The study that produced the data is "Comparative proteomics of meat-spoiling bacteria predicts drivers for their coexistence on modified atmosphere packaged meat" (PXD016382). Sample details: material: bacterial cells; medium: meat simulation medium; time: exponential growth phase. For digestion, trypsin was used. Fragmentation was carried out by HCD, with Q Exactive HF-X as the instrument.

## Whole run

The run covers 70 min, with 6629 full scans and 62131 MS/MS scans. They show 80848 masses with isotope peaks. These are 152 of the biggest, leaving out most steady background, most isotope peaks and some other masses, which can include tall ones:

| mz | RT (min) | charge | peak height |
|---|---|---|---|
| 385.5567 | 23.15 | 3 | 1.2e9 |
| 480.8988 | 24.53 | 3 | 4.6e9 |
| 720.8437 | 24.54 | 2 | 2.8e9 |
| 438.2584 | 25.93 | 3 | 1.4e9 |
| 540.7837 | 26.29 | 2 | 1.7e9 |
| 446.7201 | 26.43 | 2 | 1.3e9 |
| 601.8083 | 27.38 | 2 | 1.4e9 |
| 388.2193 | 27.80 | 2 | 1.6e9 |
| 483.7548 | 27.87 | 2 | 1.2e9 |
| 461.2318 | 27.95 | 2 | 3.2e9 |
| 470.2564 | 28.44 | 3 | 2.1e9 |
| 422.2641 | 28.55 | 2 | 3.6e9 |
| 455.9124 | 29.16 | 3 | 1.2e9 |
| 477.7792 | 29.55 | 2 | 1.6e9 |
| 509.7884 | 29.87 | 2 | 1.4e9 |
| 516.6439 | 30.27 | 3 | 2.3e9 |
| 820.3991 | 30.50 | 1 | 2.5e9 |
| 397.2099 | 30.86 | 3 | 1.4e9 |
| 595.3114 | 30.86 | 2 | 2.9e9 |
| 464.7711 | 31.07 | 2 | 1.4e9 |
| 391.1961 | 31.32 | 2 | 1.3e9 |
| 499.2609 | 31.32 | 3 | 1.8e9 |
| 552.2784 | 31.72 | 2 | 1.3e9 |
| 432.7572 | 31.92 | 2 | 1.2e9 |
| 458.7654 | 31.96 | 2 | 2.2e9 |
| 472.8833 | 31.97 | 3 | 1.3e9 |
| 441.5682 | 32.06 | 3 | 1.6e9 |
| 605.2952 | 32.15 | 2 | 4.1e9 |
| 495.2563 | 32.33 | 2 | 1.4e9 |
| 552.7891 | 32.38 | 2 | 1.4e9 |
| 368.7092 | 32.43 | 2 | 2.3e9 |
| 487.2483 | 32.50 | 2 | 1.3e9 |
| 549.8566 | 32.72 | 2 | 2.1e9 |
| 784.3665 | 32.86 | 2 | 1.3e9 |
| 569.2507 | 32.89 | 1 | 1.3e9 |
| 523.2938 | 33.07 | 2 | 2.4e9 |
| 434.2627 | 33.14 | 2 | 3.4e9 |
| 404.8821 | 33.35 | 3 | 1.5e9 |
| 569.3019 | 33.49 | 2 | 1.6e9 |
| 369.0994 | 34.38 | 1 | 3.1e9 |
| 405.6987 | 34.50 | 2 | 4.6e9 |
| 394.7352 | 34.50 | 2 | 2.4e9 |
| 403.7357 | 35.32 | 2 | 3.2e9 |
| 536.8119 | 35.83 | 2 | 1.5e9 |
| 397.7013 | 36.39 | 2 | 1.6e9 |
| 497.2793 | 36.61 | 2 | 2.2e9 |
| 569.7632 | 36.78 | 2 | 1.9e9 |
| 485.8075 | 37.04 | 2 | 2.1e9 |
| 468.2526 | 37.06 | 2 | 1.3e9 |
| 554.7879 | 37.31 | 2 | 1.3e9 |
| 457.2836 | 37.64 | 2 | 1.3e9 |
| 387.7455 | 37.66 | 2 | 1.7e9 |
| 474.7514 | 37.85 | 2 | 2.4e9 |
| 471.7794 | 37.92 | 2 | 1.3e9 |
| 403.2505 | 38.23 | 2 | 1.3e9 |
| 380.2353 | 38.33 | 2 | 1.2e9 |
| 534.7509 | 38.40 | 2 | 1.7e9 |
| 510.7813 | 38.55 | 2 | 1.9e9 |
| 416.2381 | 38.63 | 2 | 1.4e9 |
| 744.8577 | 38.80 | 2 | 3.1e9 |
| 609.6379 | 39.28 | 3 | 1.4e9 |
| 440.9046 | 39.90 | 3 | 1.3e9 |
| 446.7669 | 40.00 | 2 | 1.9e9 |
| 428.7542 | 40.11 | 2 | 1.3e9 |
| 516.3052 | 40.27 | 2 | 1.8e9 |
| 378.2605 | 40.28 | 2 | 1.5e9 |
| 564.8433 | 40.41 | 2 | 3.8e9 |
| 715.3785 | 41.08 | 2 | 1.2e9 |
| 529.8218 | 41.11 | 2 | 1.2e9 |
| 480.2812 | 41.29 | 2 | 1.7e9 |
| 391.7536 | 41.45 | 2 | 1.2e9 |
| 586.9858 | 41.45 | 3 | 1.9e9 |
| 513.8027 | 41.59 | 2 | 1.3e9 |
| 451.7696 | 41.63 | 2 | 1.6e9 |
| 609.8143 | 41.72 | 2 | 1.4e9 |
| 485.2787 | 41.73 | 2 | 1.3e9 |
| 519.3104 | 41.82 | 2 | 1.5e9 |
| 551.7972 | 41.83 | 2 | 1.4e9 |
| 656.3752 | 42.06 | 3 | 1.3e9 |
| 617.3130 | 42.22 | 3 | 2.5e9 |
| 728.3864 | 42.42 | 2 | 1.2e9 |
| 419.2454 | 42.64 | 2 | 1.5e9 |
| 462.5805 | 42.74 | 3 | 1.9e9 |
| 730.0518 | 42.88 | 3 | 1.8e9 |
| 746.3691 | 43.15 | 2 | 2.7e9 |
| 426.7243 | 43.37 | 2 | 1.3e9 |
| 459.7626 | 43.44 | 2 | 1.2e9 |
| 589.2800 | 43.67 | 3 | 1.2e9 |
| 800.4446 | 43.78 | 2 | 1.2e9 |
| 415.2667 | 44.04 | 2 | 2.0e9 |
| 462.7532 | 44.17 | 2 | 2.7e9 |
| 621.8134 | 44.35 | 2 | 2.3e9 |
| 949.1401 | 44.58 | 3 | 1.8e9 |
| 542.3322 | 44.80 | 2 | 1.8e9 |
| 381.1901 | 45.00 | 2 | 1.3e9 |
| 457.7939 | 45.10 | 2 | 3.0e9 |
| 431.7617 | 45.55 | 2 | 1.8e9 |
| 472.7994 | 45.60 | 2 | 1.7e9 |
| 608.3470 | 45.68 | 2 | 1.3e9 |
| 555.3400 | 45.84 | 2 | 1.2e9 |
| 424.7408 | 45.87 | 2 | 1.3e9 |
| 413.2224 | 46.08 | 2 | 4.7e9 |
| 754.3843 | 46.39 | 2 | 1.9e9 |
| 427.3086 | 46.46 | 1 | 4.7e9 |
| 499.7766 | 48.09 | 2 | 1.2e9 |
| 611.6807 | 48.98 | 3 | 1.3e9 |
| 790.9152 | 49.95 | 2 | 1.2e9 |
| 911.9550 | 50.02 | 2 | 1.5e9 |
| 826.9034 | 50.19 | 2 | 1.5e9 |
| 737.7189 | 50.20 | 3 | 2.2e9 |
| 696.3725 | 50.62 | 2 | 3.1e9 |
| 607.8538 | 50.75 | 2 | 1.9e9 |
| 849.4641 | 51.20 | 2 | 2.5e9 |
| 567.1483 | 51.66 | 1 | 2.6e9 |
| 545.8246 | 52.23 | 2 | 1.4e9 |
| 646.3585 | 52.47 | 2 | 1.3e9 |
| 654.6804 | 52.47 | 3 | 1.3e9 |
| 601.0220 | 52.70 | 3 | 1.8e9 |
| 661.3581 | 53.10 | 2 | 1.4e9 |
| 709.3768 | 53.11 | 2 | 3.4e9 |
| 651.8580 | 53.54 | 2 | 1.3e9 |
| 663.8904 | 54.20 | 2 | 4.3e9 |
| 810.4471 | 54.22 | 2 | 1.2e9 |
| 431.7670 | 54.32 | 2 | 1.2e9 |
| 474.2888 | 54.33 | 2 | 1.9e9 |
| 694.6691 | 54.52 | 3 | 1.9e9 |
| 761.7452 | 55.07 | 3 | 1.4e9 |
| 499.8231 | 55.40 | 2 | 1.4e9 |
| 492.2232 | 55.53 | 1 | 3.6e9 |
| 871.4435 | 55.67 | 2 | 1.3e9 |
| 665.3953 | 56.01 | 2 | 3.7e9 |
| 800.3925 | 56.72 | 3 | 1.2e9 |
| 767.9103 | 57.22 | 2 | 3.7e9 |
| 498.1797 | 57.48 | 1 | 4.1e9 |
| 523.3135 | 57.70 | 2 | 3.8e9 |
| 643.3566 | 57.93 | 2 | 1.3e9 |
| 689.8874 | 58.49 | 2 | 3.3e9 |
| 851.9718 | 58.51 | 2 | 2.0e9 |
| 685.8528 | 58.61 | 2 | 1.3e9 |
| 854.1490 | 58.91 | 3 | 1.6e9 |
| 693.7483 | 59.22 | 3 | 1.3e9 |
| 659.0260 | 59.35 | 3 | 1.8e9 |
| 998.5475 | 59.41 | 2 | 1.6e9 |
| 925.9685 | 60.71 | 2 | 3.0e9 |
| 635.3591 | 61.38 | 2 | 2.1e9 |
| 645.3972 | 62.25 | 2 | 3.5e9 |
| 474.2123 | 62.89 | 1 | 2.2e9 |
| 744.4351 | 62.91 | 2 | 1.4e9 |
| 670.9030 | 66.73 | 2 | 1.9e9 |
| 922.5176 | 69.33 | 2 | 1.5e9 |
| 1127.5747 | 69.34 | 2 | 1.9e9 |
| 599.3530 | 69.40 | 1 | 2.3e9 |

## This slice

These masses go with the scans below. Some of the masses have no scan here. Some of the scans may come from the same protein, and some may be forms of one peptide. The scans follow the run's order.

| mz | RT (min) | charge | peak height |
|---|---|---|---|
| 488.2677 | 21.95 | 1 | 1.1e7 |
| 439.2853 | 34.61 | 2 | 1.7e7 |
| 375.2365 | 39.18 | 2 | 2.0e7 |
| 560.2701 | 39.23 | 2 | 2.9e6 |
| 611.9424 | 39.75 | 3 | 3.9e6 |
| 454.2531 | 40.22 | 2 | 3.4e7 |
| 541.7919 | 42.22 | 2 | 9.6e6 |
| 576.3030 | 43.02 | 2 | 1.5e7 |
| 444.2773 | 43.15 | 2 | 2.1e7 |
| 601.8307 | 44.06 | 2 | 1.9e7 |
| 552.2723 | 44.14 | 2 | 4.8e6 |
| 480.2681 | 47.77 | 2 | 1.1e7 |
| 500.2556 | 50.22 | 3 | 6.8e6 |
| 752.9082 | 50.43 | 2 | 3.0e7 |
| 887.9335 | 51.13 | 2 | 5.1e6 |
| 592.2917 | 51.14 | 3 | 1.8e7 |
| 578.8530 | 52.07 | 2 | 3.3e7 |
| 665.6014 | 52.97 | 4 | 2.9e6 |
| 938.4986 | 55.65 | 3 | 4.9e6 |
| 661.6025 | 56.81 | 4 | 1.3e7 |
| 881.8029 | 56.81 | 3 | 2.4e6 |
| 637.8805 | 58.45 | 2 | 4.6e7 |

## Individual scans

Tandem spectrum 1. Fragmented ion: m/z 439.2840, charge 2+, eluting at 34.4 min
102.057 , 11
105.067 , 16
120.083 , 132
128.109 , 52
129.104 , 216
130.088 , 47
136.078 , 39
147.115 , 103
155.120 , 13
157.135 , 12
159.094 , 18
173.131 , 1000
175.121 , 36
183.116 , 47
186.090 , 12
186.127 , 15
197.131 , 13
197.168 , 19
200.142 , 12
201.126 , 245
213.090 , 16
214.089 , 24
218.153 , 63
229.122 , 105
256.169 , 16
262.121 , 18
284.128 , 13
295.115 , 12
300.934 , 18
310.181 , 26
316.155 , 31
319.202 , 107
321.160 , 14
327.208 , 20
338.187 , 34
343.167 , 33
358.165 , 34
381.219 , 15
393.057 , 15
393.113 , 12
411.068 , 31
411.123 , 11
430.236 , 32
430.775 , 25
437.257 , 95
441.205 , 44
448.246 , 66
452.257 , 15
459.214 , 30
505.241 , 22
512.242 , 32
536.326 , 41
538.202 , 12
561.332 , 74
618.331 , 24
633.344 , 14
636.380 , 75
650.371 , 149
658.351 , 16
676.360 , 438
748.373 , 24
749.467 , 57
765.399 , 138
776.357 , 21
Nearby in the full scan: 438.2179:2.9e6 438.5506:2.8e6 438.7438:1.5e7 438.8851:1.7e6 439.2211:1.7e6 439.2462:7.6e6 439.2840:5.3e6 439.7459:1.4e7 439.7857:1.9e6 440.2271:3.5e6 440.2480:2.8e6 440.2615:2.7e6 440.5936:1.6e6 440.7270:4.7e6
Sequence: KLALAAYK (prob. 0.90)
Assignments: y1-H2O+ 129.104; y1-NH3+ 130.088; immonium Y 136.078; y1+ 147.115; y2+ 310.181; y3+ 381.219; precursor-NH3++ 430.775; y4+ 452.257; y6+ 636.380; y7+ 749.467
Apparently also in the isolation window: LDNVVYR (2+), giving y1+ 175.121; b2+ 229.122; y2+ 338.187; b3+ 343.167; y3+ 437.257; y4+ 536.326; y5+ 650.371; y6+ 765.399

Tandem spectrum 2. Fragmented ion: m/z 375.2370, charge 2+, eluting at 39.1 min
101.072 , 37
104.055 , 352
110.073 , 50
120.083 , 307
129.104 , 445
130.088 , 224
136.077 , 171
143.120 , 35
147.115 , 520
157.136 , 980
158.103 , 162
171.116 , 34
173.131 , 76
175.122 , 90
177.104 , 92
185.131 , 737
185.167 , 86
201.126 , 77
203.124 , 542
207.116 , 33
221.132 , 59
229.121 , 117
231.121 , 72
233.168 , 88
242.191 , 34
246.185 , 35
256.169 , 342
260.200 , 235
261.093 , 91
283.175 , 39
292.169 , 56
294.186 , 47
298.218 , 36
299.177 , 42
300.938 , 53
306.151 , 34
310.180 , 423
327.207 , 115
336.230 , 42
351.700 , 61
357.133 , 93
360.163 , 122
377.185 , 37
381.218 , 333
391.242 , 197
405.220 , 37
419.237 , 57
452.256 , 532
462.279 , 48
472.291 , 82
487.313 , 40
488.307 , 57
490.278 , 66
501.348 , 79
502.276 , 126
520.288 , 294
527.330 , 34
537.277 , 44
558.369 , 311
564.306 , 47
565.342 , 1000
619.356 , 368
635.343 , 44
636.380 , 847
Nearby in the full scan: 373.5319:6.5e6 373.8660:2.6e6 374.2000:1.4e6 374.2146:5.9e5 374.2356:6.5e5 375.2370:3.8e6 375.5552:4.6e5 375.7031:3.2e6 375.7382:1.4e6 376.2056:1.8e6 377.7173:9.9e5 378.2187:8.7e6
Compared with scan 1, the neutral mass is about 128.09 Da lighter. Recurring here: that scan's y1+, y2+, y3+, y4+ and y6+.
Sequence: LALAAYK (prob. 0.99)
Assignments: y1-H2O+ 129.104; y1-NH3+ 130.088; immonium Y 136.077; y1+ 147.115; a2+ 157.136; b2+ 185.131; int(ALA) 256.169; y5++ 283.175; y2-H2O+ 292.169; b3+ 298.218; int(AAY) 306.151; y2+ 310.180; int(ALAA) 327.207; y3+ 381.218; int(LAAY) 419.237; y4+ 452.256; y5+ 565.342; y6-NH3+ 619.356; y6+ 636.380

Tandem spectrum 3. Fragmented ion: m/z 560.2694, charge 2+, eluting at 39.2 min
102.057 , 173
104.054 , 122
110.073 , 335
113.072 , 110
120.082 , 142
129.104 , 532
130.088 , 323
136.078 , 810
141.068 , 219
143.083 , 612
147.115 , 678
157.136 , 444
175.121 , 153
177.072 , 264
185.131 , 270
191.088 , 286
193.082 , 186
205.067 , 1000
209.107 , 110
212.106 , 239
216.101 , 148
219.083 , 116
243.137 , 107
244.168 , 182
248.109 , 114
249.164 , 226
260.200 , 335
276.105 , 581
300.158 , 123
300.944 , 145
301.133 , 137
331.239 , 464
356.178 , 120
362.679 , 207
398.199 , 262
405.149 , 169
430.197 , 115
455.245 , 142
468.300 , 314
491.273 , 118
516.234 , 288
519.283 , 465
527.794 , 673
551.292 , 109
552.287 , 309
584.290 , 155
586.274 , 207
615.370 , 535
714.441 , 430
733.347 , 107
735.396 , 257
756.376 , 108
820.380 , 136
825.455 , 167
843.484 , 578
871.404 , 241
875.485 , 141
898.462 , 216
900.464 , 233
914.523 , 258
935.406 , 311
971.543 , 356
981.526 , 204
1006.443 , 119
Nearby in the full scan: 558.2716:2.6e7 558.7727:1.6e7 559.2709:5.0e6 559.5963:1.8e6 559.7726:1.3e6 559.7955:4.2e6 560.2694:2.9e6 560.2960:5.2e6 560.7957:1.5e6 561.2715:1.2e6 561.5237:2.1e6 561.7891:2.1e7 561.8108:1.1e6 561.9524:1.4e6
Sequence: LADSFYM(+15.99)TR (prob. 0.99)
Assignments: immonium M 104.054; immonium F 120.082; immonium Y 136.078; a2+ 157.136; y1+ 175.121; b2+ 185.131; b3+ 300.158; y4+ 586.274; y5+ 733.347; y6-CH4SO+ 756.376; y6+ 820.380; y7-CH4SO+ 871.404; y7+ 935.406; y8+ 1006.443
Apparently also in the isolation window: M(+15.99)GAEVFHALK (2+), giving y1+ 147.115; b2+ 205.067; y2+ 260.200; b3+ 276.105; y3+ 331.239; b4+ 405.149; y4+ 468.300; y5+ 615.370; y6+ 714.441; y7+ 843.484; y8+ 914.523; y9+ 971.543

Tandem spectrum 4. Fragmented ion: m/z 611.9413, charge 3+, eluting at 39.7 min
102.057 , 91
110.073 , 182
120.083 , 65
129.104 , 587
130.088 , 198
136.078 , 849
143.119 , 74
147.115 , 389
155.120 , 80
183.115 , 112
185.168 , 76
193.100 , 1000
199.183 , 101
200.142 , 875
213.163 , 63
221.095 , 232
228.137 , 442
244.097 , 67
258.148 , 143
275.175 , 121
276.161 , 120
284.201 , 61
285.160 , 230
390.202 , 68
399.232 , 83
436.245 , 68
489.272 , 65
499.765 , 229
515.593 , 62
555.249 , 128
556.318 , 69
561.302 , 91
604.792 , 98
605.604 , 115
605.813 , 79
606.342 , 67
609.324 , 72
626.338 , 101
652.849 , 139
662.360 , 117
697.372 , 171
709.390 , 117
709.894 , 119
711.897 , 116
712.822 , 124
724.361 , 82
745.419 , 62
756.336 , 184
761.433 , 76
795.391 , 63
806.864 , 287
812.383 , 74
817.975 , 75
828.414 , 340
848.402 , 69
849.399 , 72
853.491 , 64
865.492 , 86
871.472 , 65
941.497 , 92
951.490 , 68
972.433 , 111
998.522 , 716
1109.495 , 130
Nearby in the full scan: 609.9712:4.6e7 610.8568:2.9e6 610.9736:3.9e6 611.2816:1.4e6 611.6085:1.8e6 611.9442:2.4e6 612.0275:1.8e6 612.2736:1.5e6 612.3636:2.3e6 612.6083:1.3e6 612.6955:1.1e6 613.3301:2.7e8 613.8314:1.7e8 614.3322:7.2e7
Sequence: GYTSSEVHC(+57.02)MEYIEK picked at isotope +1 (prob. 0.99)
Assignments: immonium E 102.057; immonium H 110.073; y1-H2O+ 129.104; y1-NH3+ 130.088; immonium Y 136.078; y1+ 147.115; a2+ 193.100; b2+ 221.095; y2-H2O+ 258.148; y2+ 276.161; y8++ 555.249; y9++ 604.792; precursor-H2O+++ 605.604; y11++ 712.822; y12++ 756.336; y13++ 806.864; y6+ 812.383; y7+ 972.433; y8+ 1109.495

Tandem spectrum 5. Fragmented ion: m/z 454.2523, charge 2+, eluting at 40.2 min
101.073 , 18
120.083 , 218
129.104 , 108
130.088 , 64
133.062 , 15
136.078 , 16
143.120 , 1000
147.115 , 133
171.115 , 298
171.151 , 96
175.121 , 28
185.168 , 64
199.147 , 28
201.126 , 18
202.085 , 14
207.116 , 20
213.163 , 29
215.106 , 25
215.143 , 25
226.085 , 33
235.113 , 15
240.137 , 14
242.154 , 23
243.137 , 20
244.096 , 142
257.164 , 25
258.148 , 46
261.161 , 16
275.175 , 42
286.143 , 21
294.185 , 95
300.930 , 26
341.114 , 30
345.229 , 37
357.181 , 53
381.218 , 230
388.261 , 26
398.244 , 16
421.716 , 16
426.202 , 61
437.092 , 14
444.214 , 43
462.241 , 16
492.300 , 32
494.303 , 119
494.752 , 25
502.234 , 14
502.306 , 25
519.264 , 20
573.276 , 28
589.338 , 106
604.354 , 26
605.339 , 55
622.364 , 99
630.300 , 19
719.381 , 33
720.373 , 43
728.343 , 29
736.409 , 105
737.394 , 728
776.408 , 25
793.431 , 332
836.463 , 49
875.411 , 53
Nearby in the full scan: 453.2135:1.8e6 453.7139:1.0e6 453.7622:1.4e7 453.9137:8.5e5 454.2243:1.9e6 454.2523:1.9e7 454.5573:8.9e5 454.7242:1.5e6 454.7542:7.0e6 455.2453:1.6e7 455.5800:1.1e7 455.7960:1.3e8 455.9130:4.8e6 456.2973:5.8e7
Sequence: AVDQISFK (prob. 0.99)
Assignments: immonium Q 101.073; immonium F 120.083; y1-H2O+ 129.104; y1-NH3+ 130.088; a2+ 143.120; y1+ 147.115; b2+ 171.115; int(IS) 201.126; int(SF-CO) 207.116; int(VD) 215.106; int(SF) 235.113; int(QI) 242.154; int(DQ) 244.096; a3+ 258.148; b3+ 286.143; y2+ 294.185; int(DQI) 357.181; y3+ 381.218; int(DQIS) 444.214; y4+ 494.303; y5-H2O+ 604.354; y5-NH3+ 605.339; y5+ 622.364; y6-H2O+ 719.381; y6+ 737.394; y7+ 836.463

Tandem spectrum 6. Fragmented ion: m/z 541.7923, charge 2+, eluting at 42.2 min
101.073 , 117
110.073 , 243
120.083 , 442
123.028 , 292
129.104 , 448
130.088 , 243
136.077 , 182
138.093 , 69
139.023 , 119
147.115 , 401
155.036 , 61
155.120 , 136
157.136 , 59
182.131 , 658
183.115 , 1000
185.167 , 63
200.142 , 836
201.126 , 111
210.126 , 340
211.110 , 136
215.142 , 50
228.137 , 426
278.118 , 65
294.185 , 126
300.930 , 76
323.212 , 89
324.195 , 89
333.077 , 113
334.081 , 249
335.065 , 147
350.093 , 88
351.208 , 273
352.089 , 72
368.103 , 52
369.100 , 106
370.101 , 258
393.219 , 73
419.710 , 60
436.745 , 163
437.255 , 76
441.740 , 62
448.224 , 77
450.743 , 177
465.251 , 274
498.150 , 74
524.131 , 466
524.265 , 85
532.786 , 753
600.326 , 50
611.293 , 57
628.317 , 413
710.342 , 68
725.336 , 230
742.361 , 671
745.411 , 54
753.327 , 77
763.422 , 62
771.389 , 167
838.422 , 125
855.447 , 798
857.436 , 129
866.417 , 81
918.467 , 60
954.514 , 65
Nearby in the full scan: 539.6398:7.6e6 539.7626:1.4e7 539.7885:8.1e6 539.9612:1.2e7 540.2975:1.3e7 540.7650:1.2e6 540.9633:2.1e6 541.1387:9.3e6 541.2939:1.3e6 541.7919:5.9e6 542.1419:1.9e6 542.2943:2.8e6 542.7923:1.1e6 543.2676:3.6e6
Sequence: QVLNYNGFK (prob. 0.99)
Assignments: a1+ 101.073; immonium F 120.083; y1-H2O+ 129.104; y1-NH3+ 130.088; immonium Y 136.077; y1+ 147.115; a2+ 200.142; b2-H2O+ 210.126; b2-NH3+ 211.110; b2+ 228.137; int(NY) 278.118; y2+ 294.185; b3-H2O+ 323.212; b3-NH3+ 324.195; y3+ 351.208; y7-NH3++ 419.710; b4-H2O+ 437.255; y4-NH3+ 448.224; y4+ 465.251; precursor-H2O++ 532.786; b5-H2O+ 600.326; y5-NH3+ 611.293; y5+ 628.317; y6-NH3+ 725.336; y6+ 742.361; b7-H2O+ 771.389; y7-NH3+ 838.422; y7+ 855.447; b8-H2O+ 918.467; y8+ 954.514

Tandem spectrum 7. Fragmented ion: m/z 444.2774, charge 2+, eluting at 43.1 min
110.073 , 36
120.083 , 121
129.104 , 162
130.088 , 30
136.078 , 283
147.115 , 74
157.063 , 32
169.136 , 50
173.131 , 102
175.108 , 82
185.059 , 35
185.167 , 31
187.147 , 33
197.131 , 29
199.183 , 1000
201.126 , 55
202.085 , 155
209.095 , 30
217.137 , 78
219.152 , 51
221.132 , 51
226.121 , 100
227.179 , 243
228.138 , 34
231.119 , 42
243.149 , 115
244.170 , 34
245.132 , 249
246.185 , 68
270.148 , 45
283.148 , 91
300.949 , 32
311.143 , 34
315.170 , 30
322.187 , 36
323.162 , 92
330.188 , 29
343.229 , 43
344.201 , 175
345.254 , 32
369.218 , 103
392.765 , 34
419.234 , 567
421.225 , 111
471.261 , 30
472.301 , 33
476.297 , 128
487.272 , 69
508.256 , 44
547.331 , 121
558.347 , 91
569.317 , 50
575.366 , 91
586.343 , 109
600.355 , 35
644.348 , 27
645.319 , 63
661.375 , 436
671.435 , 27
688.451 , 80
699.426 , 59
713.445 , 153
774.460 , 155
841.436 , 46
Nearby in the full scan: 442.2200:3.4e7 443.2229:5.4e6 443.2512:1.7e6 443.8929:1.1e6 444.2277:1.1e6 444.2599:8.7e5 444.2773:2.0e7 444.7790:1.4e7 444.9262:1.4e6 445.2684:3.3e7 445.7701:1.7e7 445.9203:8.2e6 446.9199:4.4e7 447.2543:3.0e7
Sequence: LLNKPFVG (prob. 0.99)
Assignments: immonium F 120.083; y2+ 175.108; a2+ 199.183; int(PF-CO) 217.137; b2+ 227.179; int(LN) 228.138; int(NK) 243.149; int(PF) 245.132; int(PFV) 344.201; y4+ 419.234; int(KPFV) 472.301; int(NKPF) 487.272; y5+ 547.331; y6-NH3+ 644.348; y6+ 661.375; b6+ 713.445; y7+ 774.460

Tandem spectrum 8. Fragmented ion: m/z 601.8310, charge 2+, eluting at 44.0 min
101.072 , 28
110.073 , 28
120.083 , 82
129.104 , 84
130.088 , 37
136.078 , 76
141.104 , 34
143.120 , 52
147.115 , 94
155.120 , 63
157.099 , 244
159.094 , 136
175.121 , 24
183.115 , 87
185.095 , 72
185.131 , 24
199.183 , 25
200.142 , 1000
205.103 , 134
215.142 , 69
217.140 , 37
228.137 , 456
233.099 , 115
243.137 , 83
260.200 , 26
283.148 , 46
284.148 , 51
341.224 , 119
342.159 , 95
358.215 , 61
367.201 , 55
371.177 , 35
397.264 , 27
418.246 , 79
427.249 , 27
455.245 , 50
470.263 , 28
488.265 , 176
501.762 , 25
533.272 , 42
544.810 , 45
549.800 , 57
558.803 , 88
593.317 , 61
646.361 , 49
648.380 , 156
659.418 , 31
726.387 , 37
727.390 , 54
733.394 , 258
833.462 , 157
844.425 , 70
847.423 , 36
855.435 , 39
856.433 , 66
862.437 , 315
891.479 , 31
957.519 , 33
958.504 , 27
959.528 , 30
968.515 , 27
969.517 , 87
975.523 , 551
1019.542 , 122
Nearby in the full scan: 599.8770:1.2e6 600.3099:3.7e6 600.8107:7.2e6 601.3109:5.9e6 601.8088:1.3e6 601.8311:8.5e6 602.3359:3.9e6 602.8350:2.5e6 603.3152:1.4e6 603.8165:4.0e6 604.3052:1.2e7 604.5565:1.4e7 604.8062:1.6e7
Sequence: NILESLDRDK (prob. 0.99)
Assignments: y1-H2O+ 129.104; y1-NH3+ 130.088; y1+ 147.115; a2+ 200.142; int(LE-CO) 215.142; b2+ 228.137; int(LE) 243.137; b3+ 341.224; y6++ 367.201; y3+ 418.246; b4+ 470.263; y8++ 488.265; y4+ 533.272; y9++ 544.810; precursor-NH3++ 593.317; y5+ 646.361; y6+ 733.394; y7-H2O+ 844.425; y7+ 862.437; y8-H2O+ 957.519; y8-NH3+ 958.504; y8+ 975.523

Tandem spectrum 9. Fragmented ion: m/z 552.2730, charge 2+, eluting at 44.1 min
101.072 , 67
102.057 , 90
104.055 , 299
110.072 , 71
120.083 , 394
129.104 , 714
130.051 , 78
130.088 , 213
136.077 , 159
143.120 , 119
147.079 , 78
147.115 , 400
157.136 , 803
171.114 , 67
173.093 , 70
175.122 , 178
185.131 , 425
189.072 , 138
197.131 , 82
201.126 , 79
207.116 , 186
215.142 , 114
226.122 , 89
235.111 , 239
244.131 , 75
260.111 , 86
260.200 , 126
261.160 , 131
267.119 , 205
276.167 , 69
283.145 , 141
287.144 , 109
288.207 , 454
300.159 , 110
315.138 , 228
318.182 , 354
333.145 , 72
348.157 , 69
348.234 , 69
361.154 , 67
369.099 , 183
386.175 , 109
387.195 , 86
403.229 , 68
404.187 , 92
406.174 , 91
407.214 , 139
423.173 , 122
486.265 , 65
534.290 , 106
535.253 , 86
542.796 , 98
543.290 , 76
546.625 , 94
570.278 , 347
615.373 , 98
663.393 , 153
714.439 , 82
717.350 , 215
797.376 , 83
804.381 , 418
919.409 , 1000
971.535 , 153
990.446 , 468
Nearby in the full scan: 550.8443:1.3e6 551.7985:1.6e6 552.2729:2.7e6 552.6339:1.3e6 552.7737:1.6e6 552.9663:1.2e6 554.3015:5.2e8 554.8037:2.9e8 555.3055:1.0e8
Against scan 3, the neutral mass is about 15.99 Da lighter. The peaks in common include that scan's b2+, b3+ and y1+. Shifted by that mass: that scan's y4+ to 570.278, y5+ to 717.350, y6+ to 804.381, y7+ to 919.409, y8+ to 990.446.
Sequence: LADSFYMTR (prob. 0.99)
Assignments: immonium M 104.055; immonium F 120.083; immonium Y 136.077; a2+ 157.136; y1+ 175.122; b2+ 185.131; int(SF-CO) 207.116; int(SF) 235.111; y2+ 276.167; b3+ 300.159; b4+ 387.195; y3+ 407.214; y4+ 570.278; y5+ 717.350; y6+ 804.381; y7+ 919.409; y8+ 990.446

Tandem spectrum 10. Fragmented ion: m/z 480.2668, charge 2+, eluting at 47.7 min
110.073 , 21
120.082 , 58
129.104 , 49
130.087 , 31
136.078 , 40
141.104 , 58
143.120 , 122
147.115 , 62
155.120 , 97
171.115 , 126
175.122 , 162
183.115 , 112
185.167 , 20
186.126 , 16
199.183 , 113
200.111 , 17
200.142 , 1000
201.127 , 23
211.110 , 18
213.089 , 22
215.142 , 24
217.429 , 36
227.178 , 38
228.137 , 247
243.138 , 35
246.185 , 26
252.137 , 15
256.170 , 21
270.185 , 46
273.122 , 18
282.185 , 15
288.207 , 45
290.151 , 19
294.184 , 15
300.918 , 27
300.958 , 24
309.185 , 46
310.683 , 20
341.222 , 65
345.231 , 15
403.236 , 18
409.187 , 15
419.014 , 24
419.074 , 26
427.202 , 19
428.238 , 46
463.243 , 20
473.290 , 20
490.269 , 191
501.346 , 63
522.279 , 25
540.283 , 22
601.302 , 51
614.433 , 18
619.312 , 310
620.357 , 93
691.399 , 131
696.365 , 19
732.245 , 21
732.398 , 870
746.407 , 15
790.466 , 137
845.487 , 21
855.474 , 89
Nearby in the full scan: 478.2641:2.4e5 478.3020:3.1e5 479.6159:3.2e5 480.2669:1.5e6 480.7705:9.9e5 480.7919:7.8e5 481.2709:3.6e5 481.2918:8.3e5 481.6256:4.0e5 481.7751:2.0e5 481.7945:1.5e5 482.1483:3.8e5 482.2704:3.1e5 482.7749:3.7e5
Relative to scan 8, this peptide measures about 243.13 Da lighter. Recurring here: scan 8's b2+ and b3+. Moved by the same mass: scan 8's y3+ to 175.122 (y1+ here), y4+ to 290.151 (y2+ here), y5+ to 403.236 (y3+ here), y6+ to 490.269 (y4+ here), y7+ to 619.312 (y5+ here).
Sequence: NILESLDR (prob. 0.99)
Assignments: y1+ 175.122; int(SL-H2O) 183.115; int(IL-CO) 199.183; a2+ 200.142; int(SL) 201.127; b2-NH3+ 211.110; int(LE-CO) 215.142; int(IL) 227.178; b2+ 228.137; int(LE) 243.138; y2-NH3+ 273.122; y2+ 290.151; b3+ 341.222; y3+ 403.236; y4+ 490.269; y5-H2O+ 601.302; y5+ 619.312; y6+ 732.398; y7+ 845.487
Apparently also in the isolation window: TTHSIPDALGVVVK (3+), giving y1+ 147.115; y2+ 246.185; b4+ 427.202; y5+ 501.346; b5+ 540.283; y6+ 614.433

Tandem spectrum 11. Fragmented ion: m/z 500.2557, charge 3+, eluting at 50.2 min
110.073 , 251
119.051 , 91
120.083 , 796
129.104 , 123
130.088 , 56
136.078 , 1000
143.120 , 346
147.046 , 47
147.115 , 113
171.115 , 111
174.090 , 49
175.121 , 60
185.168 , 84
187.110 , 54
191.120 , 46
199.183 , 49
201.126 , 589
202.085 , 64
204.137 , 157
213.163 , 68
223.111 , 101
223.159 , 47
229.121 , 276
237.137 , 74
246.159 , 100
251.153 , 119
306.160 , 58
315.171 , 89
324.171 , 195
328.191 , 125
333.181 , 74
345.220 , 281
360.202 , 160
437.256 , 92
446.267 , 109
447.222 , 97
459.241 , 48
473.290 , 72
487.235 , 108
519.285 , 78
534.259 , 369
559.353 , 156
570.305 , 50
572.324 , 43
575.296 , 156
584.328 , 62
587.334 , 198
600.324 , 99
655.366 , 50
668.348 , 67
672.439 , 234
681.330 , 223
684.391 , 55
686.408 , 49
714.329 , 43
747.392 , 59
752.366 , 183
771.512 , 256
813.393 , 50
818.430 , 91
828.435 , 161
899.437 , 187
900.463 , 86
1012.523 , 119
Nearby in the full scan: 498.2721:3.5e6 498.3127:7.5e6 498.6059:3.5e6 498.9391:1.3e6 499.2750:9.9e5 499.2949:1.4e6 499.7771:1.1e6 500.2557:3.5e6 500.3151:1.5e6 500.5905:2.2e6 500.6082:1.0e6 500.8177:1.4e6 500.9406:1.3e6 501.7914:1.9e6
Sequence: YSVHLFAFSNEGK (prob. 0.99)
Assignments: immonium H 110.073; immonium F 120.083; y1-H2O+ 129.104; y1-NH3+ 130.088; immonium Y 136.078; y1+ 147.115; int(SN-CO) 174.090; y2-NH3+ 187.110; int(SN) 202.085; y2+ 204.137; a2+ 223.111; int(HL-CO) 223.159; int(VH) 237.137; int(HL) 251.153; int(SVH-H2O) 306.160; y3-H2O+ 315.171; int(SVH) 324.171; y3+ 333.181; int(SVHL) 437.256; y4+ 447.222; a4+ 459.241; b4+ 487.235; y5+ 534.259; a5+ 572.324; y10++ 575.296; b5+ 600.324; y12++ 668.348; y6+ 681.330; b6+ 747.392; y7+ 752.366; b7+ 818.430; y8+ 899.437; y9+ 1012.523
Apparently also in the isolation window: DIVLLTPTK (2+), giving b2+ 229.121; b3+ 328.191; y3+ 345.220; y4+ 446.267; y5+ 559.353; y6+ 672.439; y7+ 771.512

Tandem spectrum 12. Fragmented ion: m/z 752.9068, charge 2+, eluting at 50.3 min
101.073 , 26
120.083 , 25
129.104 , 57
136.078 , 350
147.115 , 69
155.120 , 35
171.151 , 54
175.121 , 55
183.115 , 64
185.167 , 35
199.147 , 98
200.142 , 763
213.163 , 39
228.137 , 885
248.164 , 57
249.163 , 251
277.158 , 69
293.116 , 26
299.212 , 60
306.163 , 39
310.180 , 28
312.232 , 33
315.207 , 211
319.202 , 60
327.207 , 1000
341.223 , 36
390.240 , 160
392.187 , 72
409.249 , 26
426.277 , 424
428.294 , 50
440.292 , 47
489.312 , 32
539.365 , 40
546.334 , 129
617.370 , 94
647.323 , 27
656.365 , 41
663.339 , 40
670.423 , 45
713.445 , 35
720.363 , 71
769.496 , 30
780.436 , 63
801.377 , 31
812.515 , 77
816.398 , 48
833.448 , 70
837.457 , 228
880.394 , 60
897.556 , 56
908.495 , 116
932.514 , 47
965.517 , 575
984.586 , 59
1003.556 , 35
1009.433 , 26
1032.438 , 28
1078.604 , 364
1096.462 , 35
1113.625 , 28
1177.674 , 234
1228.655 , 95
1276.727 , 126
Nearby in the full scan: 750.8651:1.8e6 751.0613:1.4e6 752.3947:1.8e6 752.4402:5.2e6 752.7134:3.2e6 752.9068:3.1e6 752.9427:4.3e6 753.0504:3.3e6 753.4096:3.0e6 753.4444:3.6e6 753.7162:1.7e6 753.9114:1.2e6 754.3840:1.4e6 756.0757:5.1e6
Sequence: YLDESGAVLEIPAK (prob. 0.99)
Assignments: y1-H2O+ 129.104; immonium Y 136.078; y1+ 147.115; y2-H2O+ 200.142; a2+ 249.163; b2+ 277.158; y3+ 315.207; b3+ 392.187; y4+ 428.294; y6+ 670.423; y7+ 769.496; y9+ 897.556; y10+ 984.586; y11+ 1113.625; y12+ 1228.655
Apparently also in the isolation window: NIVVIGAGYAGVAATK (2+), giving b2+ 228.137; y2+ 248.164; y3+ 319.202; b3+ 327.207; y4+ 390.240; b4+ 426.277; y5+ 489.312; b5+ 539.365; y6+ 546.334; y7+ 617.370; y8+ 780.436; y9+ 837.457; y10+ 908.495; y11+ 965.517; y12+ 1078.604; y13+ 1177.674

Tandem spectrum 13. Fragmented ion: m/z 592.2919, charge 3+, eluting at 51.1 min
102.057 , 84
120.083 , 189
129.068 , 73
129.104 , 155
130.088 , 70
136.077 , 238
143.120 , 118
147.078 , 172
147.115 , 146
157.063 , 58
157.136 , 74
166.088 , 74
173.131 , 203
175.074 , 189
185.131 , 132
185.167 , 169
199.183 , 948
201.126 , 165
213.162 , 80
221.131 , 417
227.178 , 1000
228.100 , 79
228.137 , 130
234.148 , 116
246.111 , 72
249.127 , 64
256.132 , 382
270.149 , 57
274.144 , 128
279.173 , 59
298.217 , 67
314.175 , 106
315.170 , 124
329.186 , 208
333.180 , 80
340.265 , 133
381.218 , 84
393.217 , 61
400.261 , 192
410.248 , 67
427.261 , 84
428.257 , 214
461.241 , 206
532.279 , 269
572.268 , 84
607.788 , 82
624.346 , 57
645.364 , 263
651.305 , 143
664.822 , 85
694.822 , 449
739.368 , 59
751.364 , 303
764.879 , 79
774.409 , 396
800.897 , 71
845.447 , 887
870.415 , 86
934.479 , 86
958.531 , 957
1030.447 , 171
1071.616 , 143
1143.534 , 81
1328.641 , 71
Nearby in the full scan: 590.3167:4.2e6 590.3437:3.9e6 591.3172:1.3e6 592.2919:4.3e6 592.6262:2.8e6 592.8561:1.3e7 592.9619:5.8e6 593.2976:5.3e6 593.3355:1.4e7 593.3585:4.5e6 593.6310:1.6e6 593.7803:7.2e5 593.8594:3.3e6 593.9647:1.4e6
Sequence: SSVLSSALC(+57.02)MDKDFSK (prob. 0.99)
Assignments: immonium F 120.083; y1-H2O+ 129.104; y1-NH3+ 130.088; a2+ 147.078; y1+ 147.115; b2-H2O+ 157.063; b2+ 175.074; int(SSA-H2O) 228.100; y2+ 234.148; int(SSA) 246.111; b3-H2O+ 256.132; b3+ 274.144; y3+ 381.218; y9++ 572.268; y10++ 607.788; y5+ 624.346; y11++ 651.305; y12++ 694.822; y6+ 739.368; y13++ 751.364; y14++ 800.897; y7+ 870.415; y8+ 1030.447; y9+ 1143.534

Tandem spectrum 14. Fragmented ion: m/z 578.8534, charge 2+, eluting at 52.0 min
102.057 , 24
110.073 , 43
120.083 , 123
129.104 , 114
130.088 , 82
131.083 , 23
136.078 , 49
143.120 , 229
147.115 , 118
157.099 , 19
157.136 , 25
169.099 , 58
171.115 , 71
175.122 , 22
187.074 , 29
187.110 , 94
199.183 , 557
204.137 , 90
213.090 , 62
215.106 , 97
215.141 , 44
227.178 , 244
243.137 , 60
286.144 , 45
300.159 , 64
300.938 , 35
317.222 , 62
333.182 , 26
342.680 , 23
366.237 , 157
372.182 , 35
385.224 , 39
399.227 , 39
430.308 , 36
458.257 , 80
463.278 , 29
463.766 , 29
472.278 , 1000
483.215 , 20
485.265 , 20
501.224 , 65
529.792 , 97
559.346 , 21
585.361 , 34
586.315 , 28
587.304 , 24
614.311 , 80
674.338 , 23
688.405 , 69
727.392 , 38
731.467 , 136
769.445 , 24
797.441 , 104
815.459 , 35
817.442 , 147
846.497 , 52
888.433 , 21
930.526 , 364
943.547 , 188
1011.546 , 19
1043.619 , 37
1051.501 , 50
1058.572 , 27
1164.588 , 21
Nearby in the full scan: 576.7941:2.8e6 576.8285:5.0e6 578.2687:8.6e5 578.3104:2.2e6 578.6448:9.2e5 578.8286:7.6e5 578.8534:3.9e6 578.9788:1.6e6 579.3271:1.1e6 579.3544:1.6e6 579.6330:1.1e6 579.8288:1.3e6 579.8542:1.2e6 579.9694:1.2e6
Sequence: IIIEEELIGK (prob. 0.99)
Assignments: immonium E 102.057; y1-H2O+ 129.104; y1-NH3+ 130.088; y1+ 147.115; y2-NH3+ 187.110; a2+ 199.183; y2+ 204.137; b2+ 227.178; y3+ 317.222; int(IEE) 372.182; y4+ 430.308; int(IIEE) 485.265; int(IEEE) 501.224; b6+ 727.392; y7+ 817.442; y8+ 930.526; y9+ 1043.619

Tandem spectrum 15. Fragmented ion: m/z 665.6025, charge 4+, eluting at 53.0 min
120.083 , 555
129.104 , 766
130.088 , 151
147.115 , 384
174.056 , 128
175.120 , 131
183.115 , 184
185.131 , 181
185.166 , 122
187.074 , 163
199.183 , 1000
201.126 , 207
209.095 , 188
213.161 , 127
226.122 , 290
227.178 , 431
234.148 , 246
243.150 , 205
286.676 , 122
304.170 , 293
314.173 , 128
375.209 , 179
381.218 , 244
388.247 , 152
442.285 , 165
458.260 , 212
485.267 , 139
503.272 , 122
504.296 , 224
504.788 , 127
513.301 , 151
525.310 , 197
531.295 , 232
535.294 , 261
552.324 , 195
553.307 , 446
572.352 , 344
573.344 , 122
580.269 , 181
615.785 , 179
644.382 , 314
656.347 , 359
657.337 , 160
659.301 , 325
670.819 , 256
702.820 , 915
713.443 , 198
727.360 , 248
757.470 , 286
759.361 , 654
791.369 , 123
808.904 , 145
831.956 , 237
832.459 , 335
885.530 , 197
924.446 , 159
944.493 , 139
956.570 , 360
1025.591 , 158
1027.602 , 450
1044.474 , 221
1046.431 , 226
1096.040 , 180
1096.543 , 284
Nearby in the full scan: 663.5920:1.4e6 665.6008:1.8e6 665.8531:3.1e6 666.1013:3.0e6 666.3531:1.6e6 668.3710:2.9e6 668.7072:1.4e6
Compared with scan 13, the neutral mass is about 884.53 Da heavier. The peaks in common include that scan's y1+, y2+ and y3+.
Sequence: LLNKPFVGSSVLSSALC(+57.02)M(+15.99)DKDFSK (prob. 0.99)
Assignments: immonium F 120.083; y1-H2O+ 129.104; y1-NH3+ 130.088; y1+ 147.115; a2+ 199.183; b2+ 227.178; y2+ 234.148; int(FVG) 304.170; y3+ 381.218; b10-H2O++ 513.301; y9++ 580.269; y10++ 615.785; y11++ 659.301; y12-CH4SO++ 670.819; y12++ 702.820; b6+ 713.443; y13-CH4SO++ 727.360; y13++ 759.361; y14++ 808.904; y17++ 924.446; b9+ 956.570; b10-H2O+ 1025.591; y8+ 1046.431; y20++ 1096.040; y20++ iso1 1096.543

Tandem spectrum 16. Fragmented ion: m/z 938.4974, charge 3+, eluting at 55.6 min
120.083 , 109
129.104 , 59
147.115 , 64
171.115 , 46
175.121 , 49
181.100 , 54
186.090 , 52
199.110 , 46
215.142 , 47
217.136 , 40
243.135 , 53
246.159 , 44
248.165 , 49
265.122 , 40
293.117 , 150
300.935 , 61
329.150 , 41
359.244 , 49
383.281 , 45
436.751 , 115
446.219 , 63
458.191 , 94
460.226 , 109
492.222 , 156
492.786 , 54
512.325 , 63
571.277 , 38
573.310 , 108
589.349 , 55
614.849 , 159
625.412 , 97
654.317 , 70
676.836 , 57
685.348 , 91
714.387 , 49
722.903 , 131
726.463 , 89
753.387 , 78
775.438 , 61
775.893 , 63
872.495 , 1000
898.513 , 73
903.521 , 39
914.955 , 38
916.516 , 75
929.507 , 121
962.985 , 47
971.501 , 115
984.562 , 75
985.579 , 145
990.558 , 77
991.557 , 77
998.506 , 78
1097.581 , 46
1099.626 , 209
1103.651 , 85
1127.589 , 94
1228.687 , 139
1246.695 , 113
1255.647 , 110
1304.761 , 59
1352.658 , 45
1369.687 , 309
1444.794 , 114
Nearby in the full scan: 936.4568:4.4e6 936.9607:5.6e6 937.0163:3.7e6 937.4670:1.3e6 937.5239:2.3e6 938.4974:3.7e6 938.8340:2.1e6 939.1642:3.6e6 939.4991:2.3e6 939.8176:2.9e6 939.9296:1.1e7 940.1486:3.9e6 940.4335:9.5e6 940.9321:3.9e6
Sequence: RLLELTGDNDQNPTFNLPSSEIIAR (prob. 0.99)
Assignments: immonium F 120.083; int(PT-CO) 171.115; y1+ 175.121; int(PT-H2O) 181.100; int(PT) 199.110; int(LT) 215.142; int(LE) 243.135; y2+ 246.159; y3+ 359.244; b3+ 383.281; y8++ 436.751; int(NPTF) 460.226; b4+ 512.325; int(PTFNL) 573.310; y11-H2O++ 614.849; b5+ 625.412; b12-NH3++ 676.836; b12++ 685.348; y13-NH3++ 714.387; y13++ 722.903; b6+ 726.463; y7+ 775.438; b14-NH3++ 775.893; y8+ 872.495; b8+ 898.513; b16++ 914.955; b17-NH3++ 962.985; b17++ 971.501; y9+ 985.579; y10+ 1099.626; b10+ 1127.589; y11-H2O+ 1228.687; y11+ 1246.695; b11+ 1255.647; b12-NH3+ 1352.658; b12+ 1369.687; y13+ 1444.794

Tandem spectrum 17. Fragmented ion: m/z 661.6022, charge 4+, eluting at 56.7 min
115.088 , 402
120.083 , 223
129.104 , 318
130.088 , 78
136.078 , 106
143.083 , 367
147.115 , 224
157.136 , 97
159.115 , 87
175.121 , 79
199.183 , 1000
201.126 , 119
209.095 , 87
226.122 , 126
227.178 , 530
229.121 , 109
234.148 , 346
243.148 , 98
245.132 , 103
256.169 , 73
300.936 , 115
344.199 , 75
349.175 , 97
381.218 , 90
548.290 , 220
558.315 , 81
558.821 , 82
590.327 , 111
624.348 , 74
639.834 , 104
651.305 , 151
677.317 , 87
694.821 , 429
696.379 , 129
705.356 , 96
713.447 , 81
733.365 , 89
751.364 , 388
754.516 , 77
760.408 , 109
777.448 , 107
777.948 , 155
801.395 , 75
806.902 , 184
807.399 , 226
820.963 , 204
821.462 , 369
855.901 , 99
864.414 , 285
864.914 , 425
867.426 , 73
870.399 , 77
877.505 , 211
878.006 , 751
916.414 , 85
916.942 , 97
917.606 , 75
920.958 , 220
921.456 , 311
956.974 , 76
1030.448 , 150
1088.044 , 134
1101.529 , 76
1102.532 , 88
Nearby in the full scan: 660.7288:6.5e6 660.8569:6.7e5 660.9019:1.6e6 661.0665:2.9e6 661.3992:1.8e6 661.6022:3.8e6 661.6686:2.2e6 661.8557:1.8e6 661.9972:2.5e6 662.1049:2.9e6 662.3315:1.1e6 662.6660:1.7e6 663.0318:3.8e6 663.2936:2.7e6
Compared with scan 15, this peptide measures about 16.00 Da lighter. Shared peaks include that scan's b2+, b6+, y1+, y2+ and y3+. Shifted by that mass, divided by the ion's charge: scan 15's y8+ to 1030.448, y11++ to 651.305, y12++ to 694.821, y13++ to 751.364, y20++ to 1088.044.
Sequence: LLNKPFVGSSVLSSALC(+57.02)MDKDFSK (prob. 0.99)
Assignments: immonium F 120.083; y1-H2O+ 129.104; y1-NH3+ 130.088; y1+ 147.115; a2+ 199.183; b2+ 227.178; y2+ 234.148; int(PFV) 344.199; y3+ 381.218; y5+ 624.348; y11++ 651.305; y12++ 694.821; b6+ 713.447; y13++ 751.364; y18-H2O++ 956.974; y8+ 1030.448; y20++ 1088.044
Apparently also in the isolation window: AALDFLNHSFYNLQDSK (3+), giving b2+ 143.083; b3+ 256.169; y3+ 349.175; y7+ 867.426; y9+ 1101.529

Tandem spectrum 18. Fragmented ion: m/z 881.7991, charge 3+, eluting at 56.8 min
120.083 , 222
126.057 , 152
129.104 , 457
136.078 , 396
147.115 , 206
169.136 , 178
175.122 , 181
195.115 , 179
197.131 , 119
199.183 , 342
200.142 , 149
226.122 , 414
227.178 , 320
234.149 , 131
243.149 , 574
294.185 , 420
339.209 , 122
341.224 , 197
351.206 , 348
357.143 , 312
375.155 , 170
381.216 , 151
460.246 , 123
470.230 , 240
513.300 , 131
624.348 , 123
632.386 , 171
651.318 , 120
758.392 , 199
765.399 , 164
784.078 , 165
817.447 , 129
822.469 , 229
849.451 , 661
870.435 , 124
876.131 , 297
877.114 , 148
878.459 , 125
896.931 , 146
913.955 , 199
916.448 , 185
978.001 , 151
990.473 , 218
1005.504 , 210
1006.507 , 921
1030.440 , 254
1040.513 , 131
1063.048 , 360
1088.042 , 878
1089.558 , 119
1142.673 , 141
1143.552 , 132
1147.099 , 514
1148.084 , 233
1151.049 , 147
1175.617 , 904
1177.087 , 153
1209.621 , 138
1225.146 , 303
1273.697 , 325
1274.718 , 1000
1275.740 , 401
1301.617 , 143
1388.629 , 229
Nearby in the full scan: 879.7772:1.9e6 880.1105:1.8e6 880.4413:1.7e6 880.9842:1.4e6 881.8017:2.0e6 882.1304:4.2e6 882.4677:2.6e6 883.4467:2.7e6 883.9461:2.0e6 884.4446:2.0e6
The same neutral mass as scan 17, at another charge and at about the same time. Recurring here: that scan's b2+, y1+, y2+, y3+, y5+, y8+, y11++ and y20++.
Sequence: LLNKPFVGSSVLSSALC(+57.02)MDKDFSK (prob. 0.90)
Assignments: immonium F 120.083; y1-H2O+ 129.104; y1+ 147.115; a2+ 199.183; b2+ 227.178; y2+ 234.149; b3+ 341.224; y3+ 381.216; b10-H2O++ 513.300; y5+ 624.348; y11++ 651.318; precursor-NH3+++ 876.131; y17++ 916.448; y8+ 1030.440; y20++ 1088.042; b11+ 1142.673; y9+ 1143.552; y11+ 1301.617; y12+ 1388.629

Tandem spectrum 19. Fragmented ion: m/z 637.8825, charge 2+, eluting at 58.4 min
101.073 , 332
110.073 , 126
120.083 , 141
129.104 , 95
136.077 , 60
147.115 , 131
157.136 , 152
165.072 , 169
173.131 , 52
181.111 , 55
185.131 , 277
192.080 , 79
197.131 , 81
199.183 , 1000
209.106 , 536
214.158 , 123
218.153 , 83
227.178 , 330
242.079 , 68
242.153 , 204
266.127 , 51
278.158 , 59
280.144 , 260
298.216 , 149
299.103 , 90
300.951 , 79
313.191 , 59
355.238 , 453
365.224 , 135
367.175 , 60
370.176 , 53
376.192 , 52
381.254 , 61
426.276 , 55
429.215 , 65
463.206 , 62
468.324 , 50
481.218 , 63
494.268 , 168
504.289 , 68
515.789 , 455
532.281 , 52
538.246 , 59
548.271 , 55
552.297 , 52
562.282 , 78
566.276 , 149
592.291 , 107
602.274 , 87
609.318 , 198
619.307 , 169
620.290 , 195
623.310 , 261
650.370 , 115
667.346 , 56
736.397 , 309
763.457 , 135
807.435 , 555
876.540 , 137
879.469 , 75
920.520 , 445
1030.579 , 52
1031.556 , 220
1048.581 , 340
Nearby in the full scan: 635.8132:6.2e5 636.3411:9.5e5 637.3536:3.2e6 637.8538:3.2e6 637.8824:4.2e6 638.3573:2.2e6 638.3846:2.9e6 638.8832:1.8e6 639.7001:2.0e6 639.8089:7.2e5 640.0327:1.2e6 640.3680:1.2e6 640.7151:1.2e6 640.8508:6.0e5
Sequence: LIQLALEEFAK (prob. 0.99)
Assignments: immonium Q 101.073; immonium F 120.083; y1-H2O+ 129.104; y1+ 147.115; int(LA-CO) 157.136; int(LA) 185.131; a2+ 199.183; int(IQ-CO) 214.158; y2+ 218.153; b2+ 227.178; int(IQ) 242.153; int(LAL) 298.216; int(QLA) 313.191; b3+ 355.238; y3+ 365.224; int(IQLA) 426.276; b4+ 468.324; y4+ 494.268; y9-H2O++ 515.789; y5+ 623.310; y6+ 736.397; y7+ 807.435; y8+ 920.520; y9-H2O+ 1030.579; y9-NH3+ 1031.556; y9+ 1048.581

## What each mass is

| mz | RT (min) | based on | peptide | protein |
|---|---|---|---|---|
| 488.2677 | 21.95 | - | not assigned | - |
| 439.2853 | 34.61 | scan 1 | KLALAAYK | ddl |
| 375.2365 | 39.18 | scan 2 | LALAAYK | ddl |
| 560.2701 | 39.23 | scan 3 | LADSFYM(+15.99)TR | MarR family transcriptional regulator (A0AAW9JRL5) |
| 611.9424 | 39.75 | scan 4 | GYTSSEVHC(+57.02)MEYIEK picked at isotope +1 | MarR family transcriptional regulator (A0AAW9JRL5) |
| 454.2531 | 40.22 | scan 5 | AVDQISFK | ddl |
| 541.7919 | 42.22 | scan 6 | QVLNYNGFK | ddl |
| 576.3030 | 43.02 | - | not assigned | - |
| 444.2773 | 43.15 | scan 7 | LLNKPFVG | ddl |
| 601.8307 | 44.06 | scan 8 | NILESLDRDK | ddl |
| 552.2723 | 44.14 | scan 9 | LADSFYMTR | MarR family transcriptional regulator (A0AAW9JRL5) |
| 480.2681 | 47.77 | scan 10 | NILESLDR | ddl |
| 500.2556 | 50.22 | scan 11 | YSVHLFAFSNEGK | ddl |
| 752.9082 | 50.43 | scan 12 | YLDESGAVLEIPAK | ddl |
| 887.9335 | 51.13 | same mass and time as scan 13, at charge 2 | SSVLSSALC(+57.02)MDKDFSK | ddl |
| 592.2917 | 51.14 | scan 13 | SSVLSSALC(+57.02)MDKDFSK | ddl |
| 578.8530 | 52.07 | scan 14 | IIIEEELIGK | ddl |
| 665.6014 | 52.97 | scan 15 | LLNKPFVGSSVLSSALC(+57.02)M(+15.99)DKDFSK | ddl |
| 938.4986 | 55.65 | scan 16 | RLLELTGDNDQNPTFNLPSSEIIAR | Nucleoside deaminase (A0AAW9JNT4) |
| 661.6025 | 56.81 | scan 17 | LLNKPFVGSSVLSSALC(+57.02)MDKDFSK | ddl |
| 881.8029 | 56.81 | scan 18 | LLNKPFVGSSVLSSALC(+57.02)MDKDFSK | ddl |
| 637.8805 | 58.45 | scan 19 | LIQLALEEFAK | ddl |

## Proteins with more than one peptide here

- Scans 1, 2, 5, 6, 7, 8, 10, 11, 12, 13, 14, 15, 17, 18 and 19: 13 peptides of D-alanine--D-alanine ligase (ddl, A0AAW9K9A8). These scans cover residues 27-49, 114-146, 190-197, 210-219, 253-266, 277-284 and 339-349 of its 363 residues.
- Scans 3, 4 and 9: 2 peptides of MarR family transcriptional regulator (RAK27_12040, A0AAW9JRL5). These scans cover residues 32-46 and 55-63 of its 157 residues.